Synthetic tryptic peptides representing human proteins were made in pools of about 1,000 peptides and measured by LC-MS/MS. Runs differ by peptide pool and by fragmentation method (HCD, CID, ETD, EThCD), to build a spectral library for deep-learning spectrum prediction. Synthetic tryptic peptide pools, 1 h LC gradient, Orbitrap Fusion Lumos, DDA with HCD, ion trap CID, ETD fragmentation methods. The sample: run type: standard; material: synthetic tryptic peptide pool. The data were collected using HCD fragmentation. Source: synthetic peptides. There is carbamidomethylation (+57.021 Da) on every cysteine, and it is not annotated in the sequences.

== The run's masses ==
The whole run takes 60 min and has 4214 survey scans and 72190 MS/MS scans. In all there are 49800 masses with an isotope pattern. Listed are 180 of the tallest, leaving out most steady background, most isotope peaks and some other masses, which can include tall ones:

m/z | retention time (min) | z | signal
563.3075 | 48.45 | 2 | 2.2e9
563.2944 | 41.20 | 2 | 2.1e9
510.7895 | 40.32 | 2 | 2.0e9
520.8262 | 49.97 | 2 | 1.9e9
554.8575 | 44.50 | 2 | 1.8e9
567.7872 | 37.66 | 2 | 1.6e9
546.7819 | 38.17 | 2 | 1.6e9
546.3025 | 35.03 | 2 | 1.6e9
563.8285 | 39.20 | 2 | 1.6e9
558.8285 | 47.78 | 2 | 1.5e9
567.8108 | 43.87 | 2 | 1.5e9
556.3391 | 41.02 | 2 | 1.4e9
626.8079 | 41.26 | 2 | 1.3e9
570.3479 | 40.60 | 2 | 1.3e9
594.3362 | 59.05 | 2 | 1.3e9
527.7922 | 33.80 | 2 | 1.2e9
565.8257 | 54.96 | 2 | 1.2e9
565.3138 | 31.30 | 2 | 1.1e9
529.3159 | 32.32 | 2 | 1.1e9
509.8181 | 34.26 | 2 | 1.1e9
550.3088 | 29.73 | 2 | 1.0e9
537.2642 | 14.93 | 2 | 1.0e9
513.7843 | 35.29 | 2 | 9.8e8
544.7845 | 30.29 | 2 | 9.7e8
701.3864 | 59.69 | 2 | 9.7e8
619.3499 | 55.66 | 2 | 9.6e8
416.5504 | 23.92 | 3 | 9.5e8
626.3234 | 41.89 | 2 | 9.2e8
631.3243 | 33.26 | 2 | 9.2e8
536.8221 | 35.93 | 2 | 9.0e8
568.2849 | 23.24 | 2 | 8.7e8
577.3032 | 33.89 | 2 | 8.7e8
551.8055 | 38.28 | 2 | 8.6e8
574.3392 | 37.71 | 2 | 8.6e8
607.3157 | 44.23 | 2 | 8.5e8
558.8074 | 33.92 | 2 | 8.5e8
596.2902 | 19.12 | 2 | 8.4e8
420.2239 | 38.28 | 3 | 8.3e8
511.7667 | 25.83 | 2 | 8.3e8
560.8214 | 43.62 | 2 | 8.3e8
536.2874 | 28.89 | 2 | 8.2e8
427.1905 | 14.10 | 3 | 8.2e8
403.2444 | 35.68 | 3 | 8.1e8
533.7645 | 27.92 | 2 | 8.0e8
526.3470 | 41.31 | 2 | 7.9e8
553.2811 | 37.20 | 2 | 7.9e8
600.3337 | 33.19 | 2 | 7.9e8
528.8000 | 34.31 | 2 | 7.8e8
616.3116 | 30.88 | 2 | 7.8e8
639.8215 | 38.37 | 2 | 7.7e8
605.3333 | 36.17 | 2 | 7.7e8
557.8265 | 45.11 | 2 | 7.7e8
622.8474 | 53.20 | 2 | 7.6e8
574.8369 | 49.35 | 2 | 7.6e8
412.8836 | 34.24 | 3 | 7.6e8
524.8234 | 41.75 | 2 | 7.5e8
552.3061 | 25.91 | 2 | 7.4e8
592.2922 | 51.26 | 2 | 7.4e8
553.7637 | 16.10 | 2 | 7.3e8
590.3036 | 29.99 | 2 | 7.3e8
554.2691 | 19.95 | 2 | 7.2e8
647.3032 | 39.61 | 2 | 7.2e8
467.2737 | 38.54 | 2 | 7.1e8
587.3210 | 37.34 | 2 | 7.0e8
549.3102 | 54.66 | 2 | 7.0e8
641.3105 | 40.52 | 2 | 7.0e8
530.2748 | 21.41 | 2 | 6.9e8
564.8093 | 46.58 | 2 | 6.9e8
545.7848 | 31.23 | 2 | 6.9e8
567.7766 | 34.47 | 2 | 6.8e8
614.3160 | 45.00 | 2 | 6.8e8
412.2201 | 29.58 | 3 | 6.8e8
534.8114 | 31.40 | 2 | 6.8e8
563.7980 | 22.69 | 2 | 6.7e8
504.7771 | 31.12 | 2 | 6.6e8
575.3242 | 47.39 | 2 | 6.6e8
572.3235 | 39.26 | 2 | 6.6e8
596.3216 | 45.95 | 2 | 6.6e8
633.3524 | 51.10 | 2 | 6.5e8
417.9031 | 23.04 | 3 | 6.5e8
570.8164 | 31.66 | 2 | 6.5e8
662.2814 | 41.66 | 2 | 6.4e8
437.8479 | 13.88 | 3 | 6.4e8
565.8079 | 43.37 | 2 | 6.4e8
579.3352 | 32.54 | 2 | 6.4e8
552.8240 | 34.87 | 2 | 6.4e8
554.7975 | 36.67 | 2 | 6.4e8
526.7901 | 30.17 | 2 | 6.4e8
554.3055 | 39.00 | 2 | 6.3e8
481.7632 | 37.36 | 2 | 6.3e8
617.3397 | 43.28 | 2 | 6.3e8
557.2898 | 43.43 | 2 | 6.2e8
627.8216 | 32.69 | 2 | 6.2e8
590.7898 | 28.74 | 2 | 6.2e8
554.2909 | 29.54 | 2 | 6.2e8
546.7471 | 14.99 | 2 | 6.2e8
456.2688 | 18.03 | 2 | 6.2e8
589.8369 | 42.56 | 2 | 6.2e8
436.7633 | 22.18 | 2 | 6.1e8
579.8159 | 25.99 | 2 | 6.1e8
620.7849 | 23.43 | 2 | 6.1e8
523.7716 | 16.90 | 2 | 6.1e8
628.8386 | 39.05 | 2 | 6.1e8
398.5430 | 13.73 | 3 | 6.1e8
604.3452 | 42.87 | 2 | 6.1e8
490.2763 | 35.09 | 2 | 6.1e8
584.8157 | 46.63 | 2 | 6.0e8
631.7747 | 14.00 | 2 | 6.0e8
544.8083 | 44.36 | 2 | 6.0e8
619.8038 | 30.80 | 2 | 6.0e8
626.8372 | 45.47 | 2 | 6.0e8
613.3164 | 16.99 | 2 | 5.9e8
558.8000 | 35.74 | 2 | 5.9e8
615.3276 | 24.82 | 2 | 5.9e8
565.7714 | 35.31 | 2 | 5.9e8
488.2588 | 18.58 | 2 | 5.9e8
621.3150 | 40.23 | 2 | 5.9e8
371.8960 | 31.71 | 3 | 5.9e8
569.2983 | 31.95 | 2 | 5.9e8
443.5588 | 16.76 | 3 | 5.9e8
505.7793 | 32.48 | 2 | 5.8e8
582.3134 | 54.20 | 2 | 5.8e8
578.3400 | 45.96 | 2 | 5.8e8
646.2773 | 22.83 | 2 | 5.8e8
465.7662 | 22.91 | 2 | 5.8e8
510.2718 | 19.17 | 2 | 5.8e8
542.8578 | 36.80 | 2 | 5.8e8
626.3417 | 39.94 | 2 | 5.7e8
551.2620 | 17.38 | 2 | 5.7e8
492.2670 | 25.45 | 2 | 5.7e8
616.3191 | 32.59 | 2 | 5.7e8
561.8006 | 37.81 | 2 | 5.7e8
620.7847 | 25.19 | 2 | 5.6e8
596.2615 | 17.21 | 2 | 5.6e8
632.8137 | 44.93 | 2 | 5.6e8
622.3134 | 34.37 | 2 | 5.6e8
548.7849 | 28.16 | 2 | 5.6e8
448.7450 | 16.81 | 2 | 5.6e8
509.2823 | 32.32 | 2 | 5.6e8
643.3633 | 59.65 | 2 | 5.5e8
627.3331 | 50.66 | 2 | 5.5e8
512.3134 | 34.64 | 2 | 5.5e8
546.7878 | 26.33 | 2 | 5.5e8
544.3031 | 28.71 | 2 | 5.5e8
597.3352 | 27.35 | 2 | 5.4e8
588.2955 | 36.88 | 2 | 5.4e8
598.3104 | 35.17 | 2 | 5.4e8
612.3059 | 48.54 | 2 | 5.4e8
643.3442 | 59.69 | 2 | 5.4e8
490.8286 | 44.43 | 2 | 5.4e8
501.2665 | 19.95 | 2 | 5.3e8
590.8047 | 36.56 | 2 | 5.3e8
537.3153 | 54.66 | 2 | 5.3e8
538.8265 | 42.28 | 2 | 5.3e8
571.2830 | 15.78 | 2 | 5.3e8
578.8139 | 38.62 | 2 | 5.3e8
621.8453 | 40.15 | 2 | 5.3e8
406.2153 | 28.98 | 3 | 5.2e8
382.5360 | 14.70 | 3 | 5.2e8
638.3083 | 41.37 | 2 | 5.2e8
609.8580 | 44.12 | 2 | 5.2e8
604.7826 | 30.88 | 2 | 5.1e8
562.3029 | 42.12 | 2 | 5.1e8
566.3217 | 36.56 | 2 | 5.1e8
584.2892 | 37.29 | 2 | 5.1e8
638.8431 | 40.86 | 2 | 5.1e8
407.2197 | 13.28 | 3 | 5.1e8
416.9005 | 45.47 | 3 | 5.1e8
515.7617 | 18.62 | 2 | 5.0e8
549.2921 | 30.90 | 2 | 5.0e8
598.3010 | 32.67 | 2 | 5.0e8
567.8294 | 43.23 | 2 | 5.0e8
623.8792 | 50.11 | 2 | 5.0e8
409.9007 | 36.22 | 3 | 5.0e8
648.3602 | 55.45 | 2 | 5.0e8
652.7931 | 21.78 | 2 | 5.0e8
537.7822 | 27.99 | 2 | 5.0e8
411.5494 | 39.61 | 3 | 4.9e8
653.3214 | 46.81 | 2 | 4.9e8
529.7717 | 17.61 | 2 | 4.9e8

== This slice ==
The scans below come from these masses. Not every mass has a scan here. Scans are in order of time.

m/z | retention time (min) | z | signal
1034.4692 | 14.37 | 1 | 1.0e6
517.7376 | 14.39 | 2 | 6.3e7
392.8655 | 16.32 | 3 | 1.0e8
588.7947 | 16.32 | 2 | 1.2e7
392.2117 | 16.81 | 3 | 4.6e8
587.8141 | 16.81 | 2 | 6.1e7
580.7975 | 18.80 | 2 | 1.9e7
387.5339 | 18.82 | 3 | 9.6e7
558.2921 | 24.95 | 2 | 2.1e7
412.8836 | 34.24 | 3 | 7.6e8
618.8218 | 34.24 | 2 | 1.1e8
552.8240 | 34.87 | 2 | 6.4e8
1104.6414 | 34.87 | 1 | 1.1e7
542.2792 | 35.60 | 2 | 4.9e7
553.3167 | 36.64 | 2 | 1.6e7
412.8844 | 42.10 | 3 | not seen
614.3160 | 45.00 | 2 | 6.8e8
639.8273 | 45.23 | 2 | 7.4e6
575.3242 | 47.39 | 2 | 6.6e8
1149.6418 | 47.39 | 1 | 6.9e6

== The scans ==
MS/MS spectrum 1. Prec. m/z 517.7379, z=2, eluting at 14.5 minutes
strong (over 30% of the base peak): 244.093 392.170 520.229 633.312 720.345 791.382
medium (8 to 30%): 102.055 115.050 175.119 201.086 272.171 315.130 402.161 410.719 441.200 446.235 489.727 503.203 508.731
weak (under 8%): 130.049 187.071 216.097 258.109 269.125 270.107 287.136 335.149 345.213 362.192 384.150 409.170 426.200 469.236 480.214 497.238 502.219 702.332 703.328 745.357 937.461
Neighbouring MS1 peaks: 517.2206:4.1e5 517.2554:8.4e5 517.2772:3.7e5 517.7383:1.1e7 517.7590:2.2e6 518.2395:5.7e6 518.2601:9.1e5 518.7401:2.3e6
Assignments:
175.119: y(1) +R
335.149: y(2) +C
392.170: y(3) +G
520.229: y(4) +Q
633.312: y(5) +L
720.345: y(6) +S
791.382: y(7) +A
115.050: b(2) +GG
244.093: b(3) +E
315.130: b(4) +A
402.161: b(5) +S
502.219: y(4)-H2O
503.203: y(4)-NH3
702.332: y(6)-H2O
384.150: b(5)-H2O
497.238: b(6)-H2O
216.097: a(3)
287.136: a(4)
508.731: prec-H2O(2+)
187.071: int. GE
201.086: int. EA
258.109: int. GEA
102.055: imm E
Hits: {"GGEASLQGCR": "99%"}

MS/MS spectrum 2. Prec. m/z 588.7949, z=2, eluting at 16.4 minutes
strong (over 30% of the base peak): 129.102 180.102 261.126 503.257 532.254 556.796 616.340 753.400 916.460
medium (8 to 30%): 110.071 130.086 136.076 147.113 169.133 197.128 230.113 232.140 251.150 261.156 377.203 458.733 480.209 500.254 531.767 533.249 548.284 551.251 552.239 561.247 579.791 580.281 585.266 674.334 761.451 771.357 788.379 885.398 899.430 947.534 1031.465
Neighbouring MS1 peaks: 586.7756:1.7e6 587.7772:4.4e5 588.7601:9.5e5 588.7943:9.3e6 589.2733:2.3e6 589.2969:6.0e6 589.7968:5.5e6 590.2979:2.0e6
Assignments:
147.113: y(1) +K
261.156: y(2) +N
503.257: y(4) +NQ
616.340: y(5) +I
753.400: y(6) +H
377.203: y(6)(2+)
532.254: y(8)(2+) +M(+15.99)Y
261.126: b(2) +IM(+15.99)
561.247: b(4) +YH
674.334: b(5) +I
788.379: b(6) +N
129.102: y(1)-H2O
130.086: y(1)-NH3
500.254: y(8)-CH4SO(2+)
197.128: b(2)-CH4SO
771.357: b(6)-NH3
533.249: a(4)
556.796: prec-CH4SO(2+)
579.791: prec-H2O(2+)
580.281: prec-NH3(2+)
251.150: int. HI
110.071: imm H
136.076: imm Y
Hits: {"IM(+15.99)YHINQNK": "99%"}

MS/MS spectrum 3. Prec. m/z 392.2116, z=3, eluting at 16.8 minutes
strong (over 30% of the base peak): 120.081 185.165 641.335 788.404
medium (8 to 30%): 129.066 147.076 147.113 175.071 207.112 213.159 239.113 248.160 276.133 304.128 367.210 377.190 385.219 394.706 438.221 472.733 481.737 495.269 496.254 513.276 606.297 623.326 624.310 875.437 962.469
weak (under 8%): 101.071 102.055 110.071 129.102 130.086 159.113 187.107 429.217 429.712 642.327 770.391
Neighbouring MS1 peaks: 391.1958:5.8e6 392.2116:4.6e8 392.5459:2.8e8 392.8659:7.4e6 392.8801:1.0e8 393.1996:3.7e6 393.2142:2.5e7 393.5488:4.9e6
Assignments:
147.113: y(1) +K
248.160: y(2) +T
385.219: y(3) +H
513.276: y(4) +Q
641.335: y(5) +Q
788.404: y(6) +F
394.706: y(6)(2+)
875.437: y(7) +S
438.221: y(7)(2+)
962.469: y(8) +S
481.737: y(8)(2+)
213.159: b(2) +LV
129.102: y(1)-H2O
130.086: y(1)-NH3
367.210: y(3)-H2O
495.269: y(4)-H2O
496.254: y(4)-NH3
623.326: y(5)-H2O
624.310: y(5)-NH3
770.391: y(6)-H2O
429.217: y(7)-H2O(2+)
429.712: y(7)-NH3(2+)
472.733: y(8)-H2O(2+)
185.165: a(2)
147.076: int. SS-CO
159.113: int. VS-CO
175.071: int. SS
187.107: int. VS
239.113: int. HT
276.133: int. FQ
101.071: imm Q
110.071: imm H
120.081: imm F
642.327: y(5) isotope
Hits: {"LVSSFQQHTK": "99%"}

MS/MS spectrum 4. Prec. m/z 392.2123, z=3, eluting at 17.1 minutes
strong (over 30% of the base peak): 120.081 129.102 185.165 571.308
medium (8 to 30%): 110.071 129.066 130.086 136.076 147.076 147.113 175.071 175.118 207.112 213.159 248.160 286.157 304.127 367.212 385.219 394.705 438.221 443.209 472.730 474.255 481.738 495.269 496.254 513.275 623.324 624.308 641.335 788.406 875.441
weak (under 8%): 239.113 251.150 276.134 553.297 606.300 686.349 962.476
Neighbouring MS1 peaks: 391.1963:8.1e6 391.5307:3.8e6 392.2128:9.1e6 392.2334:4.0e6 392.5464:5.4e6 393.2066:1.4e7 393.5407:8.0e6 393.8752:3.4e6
The same precursor as scan 3 and at about the same time. Recurring here: scan 3's y(4), y(5), y(6), y(6)(2+), y(7), y(7)(2+), y(8) and y(8)(2+).
Assignments:
147.113: y(1) +K
248.160: y(2) +T
385.219: y(3) +H
513.275: y(4) +Q
641.335: y(5) +Q
788.406: y(6) +F
394.705: y(6)(2+)
875.441: y(7) +S
438.221: y(7)(2+)
962.476: y(8) +S
481.738: y(8)(2+)
213.159: b(2) +LV
129.102: y(1)-H2O
130.086: y(1)-NH3
367.212: y(3)-H2O
495.269: y(4)-H2O
496.254: y(4)-NH3
623.324: y(5)-H2O
624.308: y(5)-NH3
472.730: y(8)-H2O(2+)
185.165: a(2)
147.076: int. SS-CO
175.071: int. SS
239.113: int. HT
276.134: int. FQ
110.071: imm H
120.081: imm F
Hits: {"LVSSFQQHTK": "99%"}

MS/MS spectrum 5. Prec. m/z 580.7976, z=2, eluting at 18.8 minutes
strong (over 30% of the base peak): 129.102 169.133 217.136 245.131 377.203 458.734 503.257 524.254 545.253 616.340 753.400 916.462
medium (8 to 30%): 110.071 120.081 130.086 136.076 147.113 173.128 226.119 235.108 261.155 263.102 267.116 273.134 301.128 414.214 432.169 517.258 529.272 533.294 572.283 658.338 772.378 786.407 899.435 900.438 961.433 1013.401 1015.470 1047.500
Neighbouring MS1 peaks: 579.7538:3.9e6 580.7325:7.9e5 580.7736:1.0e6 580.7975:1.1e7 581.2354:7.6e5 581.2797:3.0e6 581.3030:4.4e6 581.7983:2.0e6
Against scan 2, the neutral mass is about 15.99 Da lighter. Shared peaks include scan 2's y(1), y(2), y(4), y(5), y(6) and y(6)(2+). Shifted by that mass, divided by the ion's charge: scan 2's b(2) to 245.131, b(4) to 545.253, b(5) to 658.338, b(6) to 772.378, y(8)(2+) to 524.254.
Assignments:
147.113: y(1) +K
261.155: y(2) +N
503.257: y(4) +NQ
616.340: y(5) +I
753.400: y(6) +H
377.203: y(6)(2+)
916.462: y(7) +Y
458.734: y(7)(2+)
1047.500: y(8) +M
524.254: y(8)(2+)
245.131: b(2) +IM
545.253: b(4) +YH
658.338: b(5) +I
772.378: b(6) +N
900.438: b(7) +Q
129.102: y(1)-H2O
130.086: y(1)-NH3
899.435: y(7)-NH3
217.136: a(2)
517.258: a(4)
572.283: prec-NH3(2+)
273.134: int. YH-CO
301.128: int. YH
414.214: int. YHI
432.169: int. MYH
110.071: imm H
136.076: imm Y
Hits: {"IMYHINQNK": "99%"}

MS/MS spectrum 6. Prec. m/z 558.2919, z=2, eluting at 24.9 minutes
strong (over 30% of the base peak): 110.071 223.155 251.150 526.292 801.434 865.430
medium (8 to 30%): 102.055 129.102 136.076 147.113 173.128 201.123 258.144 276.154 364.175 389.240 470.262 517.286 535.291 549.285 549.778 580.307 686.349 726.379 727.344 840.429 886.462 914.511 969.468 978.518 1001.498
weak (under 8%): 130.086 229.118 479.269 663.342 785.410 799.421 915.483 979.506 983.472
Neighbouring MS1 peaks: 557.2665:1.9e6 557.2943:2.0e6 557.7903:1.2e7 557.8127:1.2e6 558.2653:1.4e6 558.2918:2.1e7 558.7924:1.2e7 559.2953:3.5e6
Assignments:
147.113: y(1) +K
276.154: y(2) +E
389.240: y(3) +L
865.430: y(7)
978.518: y(8) +L
251.150: b(2) +HL
580.307: b(5) +SEL
727.344: b(6) +M(+15.99)
364.175: b(6)(2+)
840.429: b(7) +L
969.468: b(8) +E
129.102: y(1)-H2O
130.086: y(1)-NH3
258.144: y(2)-H2O
801.434: y(7)-CH4SO
914.511: y(8)-CH4SO
663.342: b(6)-CH4SO
223.155: a(2)
526.292: prec-CH4SO(2+)
549.285: prec-H2O(2+)
549.778: prec-NH3(2+)
173.128: int. LS-CO
201.123: int. LS
102.055: imm E
110.071: imm H
979.506: y(8) isotope
Hits: {"HLSELM(+15.99)LEK": "99%"}

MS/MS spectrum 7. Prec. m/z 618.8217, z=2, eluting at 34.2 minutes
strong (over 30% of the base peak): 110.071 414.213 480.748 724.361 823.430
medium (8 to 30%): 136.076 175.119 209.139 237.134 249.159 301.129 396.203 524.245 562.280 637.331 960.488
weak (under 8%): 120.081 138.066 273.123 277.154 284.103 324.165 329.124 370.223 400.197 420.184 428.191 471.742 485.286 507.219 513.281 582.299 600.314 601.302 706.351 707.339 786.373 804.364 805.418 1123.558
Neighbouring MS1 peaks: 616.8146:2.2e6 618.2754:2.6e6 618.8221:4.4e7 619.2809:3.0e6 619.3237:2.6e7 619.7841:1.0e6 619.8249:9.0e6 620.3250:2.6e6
Assignments:
175.119: y(1) +R
524.245: y(4) +SFD
637.331: y(5) +I
724.361: y(6) +S
823.430: y(7) +V
960.488: y(8) +H
480.748: y(8)(2+)
1123.558: y(9) +Y
562.280: y(9)(2+)
277.154: b(2) +LY
414.213: b(3) +H
513.281: b(4) +V
600.314: b(5) +S
420.184: y(3)-NH3
507.219: y(4)-NH3
706.351: y(6)-H2O
707.339: y(6)-NH3
805.418: y(7)-H2O
471.742: y(8)-H2O(2+)
396.203: b(3)-H2O
582.299: b(5)-H2O
249.159: a(2)
485.286: a(4)
209.139: int. HV-CO
237.134: int. HV
301.129: int. YH
324.165: int. HVS
400.197: int. YHV
110.071: imm H
120.081: imm F
136.076: imm Y
Hits: {"LYHVSISFDR": "99%"}

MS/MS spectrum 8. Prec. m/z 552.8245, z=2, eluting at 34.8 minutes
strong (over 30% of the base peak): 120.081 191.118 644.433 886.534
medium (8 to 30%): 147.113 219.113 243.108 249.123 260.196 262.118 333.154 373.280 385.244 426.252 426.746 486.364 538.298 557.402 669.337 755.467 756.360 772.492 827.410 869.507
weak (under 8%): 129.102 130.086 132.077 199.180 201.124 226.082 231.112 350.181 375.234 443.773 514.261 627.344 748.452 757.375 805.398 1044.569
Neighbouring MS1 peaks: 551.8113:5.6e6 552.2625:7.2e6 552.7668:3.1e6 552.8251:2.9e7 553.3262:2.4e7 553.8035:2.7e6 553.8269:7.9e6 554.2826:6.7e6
Assignments:
147.113: y(1) +K
260.196: y(2) +I
373.280: y(3) +L
486.364: y(4) +I
557.402: y(5) +A
644.433: y(6) +S
772.492: y(7) +Q
886.534: y(8) +N
443.773: y(8)(2+)
219.113: b(2) +AF
333.154: b(3) +N
129.102: y(1)-H2O
130.086: y(1)-NH3
755.467: y(7)-NH3
869.507: y(8)-NH3
191.118: a(2)
243.108: int. NQ
262.118: int. FN
385.244: int. SAIL
120.081: imm F
Hits: {"AFNQSAILIK": "99%"}

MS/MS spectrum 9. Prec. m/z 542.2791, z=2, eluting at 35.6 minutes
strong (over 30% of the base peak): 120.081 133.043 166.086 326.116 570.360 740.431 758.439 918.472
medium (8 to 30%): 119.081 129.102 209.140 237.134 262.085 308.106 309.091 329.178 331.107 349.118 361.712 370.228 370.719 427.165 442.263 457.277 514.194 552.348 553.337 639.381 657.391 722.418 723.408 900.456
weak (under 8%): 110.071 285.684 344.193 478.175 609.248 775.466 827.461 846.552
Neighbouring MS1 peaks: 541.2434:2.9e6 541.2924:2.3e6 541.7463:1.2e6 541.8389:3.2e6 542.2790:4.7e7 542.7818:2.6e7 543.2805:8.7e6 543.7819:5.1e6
Assignments:
166.086: y(1) +F
326.116: y(2) +C
427.165: y(3) +T
514.194: y(4) +S
344.193: b(3) +KSQ
457.277: b(4) +L
570.360: b(5) +L
285.684: b(5)(2+)
657.391: b(6) +S
758.439: b(7) +T
918.472: b(8) +C
308.106: y(2)-H2O
552.348: b(5)-H2O
553.337: b(5)-NH3
639.381: b(6)-H2O
740.431: b(7)-H2O
370.719: b(7)-H2O(2+)
900.456: b(8)-H2O
262.085: int. TC
329.178: int. SQL
331.107: int. STC-H2O
349.118: int. STC
442.263: int. SQLL
120.081: imm F
133.043: imm C(cam)
Hits: {"KSQLLSTCF": "99%"}

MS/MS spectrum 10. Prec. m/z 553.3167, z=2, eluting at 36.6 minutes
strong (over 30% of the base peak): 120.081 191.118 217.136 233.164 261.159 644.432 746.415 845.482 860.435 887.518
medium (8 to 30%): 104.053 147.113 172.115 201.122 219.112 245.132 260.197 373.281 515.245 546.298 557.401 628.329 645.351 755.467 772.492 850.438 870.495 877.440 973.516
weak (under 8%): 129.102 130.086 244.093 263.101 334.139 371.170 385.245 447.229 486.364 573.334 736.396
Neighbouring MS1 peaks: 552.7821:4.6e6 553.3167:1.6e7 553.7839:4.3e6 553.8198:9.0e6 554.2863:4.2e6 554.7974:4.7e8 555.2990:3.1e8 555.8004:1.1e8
Relative to scan 8, this peptide measures about 0.98 Da heavier. The peaks in common include that scan's b(2), y(1), y(2), y(3), y(4), y(5), y(6) and y(7). Shifted by that mass: scan 8's b(3) to 334.139, y(8) to 887.518.
Assignments:
147.113: y(1) +K
260.197: y(2) +I
373.281: y(3) +L
486.364: y(4) +I
557.401: y(5) +A
644.432: y(6) +S
772.492: y(7) +Q
887.518: y(8) +N(+0.98)
219.112: b(2) +AF
334.139: b(3) +N(+0.98)
129.102: y(1)-H2O
130.086: y(1)-NH3
755.467: y(7)-NH3
870.495: y(8)-NH3
191.118: a(2)
244.093: int. N(+0.98)Q
263.101: int. FN(+0.98)
385.245: int. SAIL
120.081: imm F
Hits: {"AFN(+0.98)QSAILIK": "99%"}

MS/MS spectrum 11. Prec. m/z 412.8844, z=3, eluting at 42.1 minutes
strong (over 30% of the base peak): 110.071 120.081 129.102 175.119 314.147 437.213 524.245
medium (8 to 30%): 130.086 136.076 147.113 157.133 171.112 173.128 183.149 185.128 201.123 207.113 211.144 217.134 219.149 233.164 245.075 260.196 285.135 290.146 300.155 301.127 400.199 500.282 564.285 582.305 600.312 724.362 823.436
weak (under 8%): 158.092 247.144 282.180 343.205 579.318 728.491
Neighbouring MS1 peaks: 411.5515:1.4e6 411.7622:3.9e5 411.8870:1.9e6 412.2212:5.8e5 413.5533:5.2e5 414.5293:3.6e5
Same neutral mass as scan 7, at another charge, but 8 min later. Shared peaks include scan 7's b(5), y(1), y(4), y(6) and y(7).
Assignments:
175.119: y(1) +R
290.146: y(2) +D
437.213: y(3) +F
524.245: y(4) +S
724.362: y(6) +SI
823.436: y(7) +V
600.312: b(5)
158.092: y(1)-NH3
582.305: b(5)-H2O
173.128: int. SI-CO
201.123: int. SI
301.127: int. YH
400.199: int. YHV
110.071: imm H
120.081: imm F
136.076: imm Y
Hits: {"LYHVSISFDR": "99%"}

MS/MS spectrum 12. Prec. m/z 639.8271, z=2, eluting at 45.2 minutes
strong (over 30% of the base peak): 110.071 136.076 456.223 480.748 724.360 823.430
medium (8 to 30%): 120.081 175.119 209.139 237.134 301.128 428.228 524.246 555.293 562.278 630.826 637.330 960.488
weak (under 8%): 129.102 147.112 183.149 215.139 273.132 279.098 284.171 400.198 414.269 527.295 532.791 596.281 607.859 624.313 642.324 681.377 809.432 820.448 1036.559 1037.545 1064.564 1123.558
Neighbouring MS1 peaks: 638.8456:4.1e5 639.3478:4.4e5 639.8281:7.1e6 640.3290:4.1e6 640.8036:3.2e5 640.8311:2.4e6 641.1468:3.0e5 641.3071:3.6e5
Against scan 11, this peptide measures about 42.01 Da heavier. The peaks in common include scan 11's y(1), y(4), y(6) and y(7). Shifted by that mass: scan 11's b(5) to 642.324.
Assignments:
175.119: y(1) +R
524.246: y(4) +SFD
637.330: y(5) +I
724.360: y(6) +S
823.430: y(7) +V
960.488: y(8) +H
480.748: y(8)(2+)
1123.558: y(9) +Y
562.278: y(9)(2+)
456.223: b(3) +(+42.01)-LYH
555.293: b(4) +V
642.324: b(5) +S
624.313: b(5)-H2O
428.228: a(3)
527.295: a(4)
630.826: prec-H2O(2+)
209.139: int. HV-CO
237.134: int. HV
273.132: int. YH-CO
301.128: int. YH
400.198: int. YHV
110.071: imm H
120.081: imm F
136.076: imm Y
Hits: {"(+42.01)-LYHVSISFDR": "85%"}

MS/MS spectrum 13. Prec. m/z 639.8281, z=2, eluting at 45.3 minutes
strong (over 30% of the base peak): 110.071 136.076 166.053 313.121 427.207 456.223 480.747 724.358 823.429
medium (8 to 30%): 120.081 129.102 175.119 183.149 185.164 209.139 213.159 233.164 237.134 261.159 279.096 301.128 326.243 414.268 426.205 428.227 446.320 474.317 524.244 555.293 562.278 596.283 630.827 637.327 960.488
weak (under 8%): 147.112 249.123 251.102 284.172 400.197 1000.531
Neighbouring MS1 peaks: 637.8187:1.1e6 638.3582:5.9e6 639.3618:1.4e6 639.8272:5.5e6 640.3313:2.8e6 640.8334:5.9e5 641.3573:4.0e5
The same precursor as scan 12 and at about the same time. The peaks in common include that scan's y(1), y(4), y(5), y(6), y(7), y(8), y(8)(2+) and y(9)(2+).
Assignments:
175.119: y(1) +R
524.244: y(4) +SFD
637.327: y(5) +I
724.358: y(6) +S
823.429: y(7) +V
960.488: y(8) +H
480.747: y(8)(2+)
562.278: y(9)(2+) +Y
456.223: b(3) +(+42.01)-LYH
555.293: b(4) +V
428.227: a(3)
630.827: prec-H2O(2+)
209.139: int. HV-CO
237.134: int. HV
301.128: int. YH
400.197: int. YHV
110.071: imm H
120.081: imm F
136.076: imm Y
Hits: {"(+42.01)-LYHVSISFDR": "85%"}

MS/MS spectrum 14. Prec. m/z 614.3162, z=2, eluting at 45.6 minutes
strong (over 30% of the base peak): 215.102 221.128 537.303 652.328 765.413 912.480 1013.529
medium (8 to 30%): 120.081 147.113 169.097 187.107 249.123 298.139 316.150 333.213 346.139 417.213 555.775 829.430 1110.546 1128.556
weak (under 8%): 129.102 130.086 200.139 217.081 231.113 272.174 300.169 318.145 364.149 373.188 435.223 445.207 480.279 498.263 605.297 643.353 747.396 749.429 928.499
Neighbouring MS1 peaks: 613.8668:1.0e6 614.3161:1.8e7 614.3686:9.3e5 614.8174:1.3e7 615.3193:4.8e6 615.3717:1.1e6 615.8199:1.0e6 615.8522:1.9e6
Assignments: none
Hits: not identified

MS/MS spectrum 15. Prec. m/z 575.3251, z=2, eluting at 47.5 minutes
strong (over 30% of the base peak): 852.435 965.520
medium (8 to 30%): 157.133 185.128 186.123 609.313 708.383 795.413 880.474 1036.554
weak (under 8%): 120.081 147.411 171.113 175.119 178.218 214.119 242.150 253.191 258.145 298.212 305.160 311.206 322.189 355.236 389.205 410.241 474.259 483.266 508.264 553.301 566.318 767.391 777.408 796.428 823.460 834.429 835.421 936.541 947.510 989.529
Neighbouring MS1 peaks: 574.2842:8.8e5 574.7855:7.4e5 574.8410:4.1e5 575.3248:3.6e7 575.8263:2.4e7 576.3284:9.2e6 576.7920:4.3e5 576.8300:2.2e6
Assignments:
175.119: y(1) +R
322.189: y(2) +F
508.264: y(3) +W
609.313: y(4) +T
708.383: y(5) +V
795.413: y(6) +S
852.435: y(7) +G
965.520: y(8) +I
483.266: y(8)(2+)
1036.554: y(9) +A
185.128: b(2) +LA
298.212: b(3) +I
355.236: b(4) +G
305.160: y(2)-NH3
777.408: y(6)-H2O
389.205: y(6)-H2O(2+)
834.429: y(7)-H2O
947.510: y(8)-H2O
474.259: y(8)-H2O(2+)
157.133: a(2)
566.318: prec-H2O(2+)
171.113: int. IG
242.150: int. AIG
258.145: int. IGS
120.081: imm F
796.428: y(6) isotope
835.421: y(7)-H2O isotope
Hits: {"LAIGSVTWFR": "99%"}

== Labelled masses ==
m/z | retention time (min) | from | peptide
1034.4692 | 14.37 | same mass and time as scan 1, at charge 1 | GGEASLQGCR
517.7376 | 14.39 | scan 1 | GGEASLQGCR
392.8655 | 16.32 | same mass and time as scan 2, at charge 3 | IM(+15.99)YHINQNK
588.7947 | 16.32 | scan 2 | IM(+15.99)YHINQNK
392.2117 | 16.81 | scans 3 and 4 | LVSSFQQHTK
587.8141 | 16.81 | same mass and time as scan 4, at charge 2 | LVSSFQQHTK
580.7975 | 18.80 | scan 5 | IMYHINQNK
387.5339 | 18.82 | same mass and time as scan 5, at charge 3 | IMYHINQNK
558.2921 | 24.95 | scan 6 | HLSELM(+15.99)LEK
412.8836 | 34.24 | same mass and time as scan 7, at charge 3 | LYHVSISFDR
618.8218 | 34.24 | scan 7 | LYHVSISFDR
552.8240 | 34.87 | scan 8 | AFNQSAILIK
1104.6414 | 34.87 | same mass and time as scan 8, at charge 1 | AFNQSAILIK
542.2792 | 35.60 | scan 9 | KSQLLSTCF
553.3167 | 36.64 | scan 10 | AFN(+0.98)QSAILIK
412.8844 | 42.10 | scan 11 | LYHVSISFDR
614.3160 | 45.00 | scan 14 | unassigned
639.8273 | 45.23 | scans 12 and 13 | (+42.01)-LYHVSISFDR
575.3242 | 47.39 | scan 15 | LAIGSVTWFR
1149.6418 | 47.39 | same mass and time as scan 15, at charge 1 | LAIGSVTWFR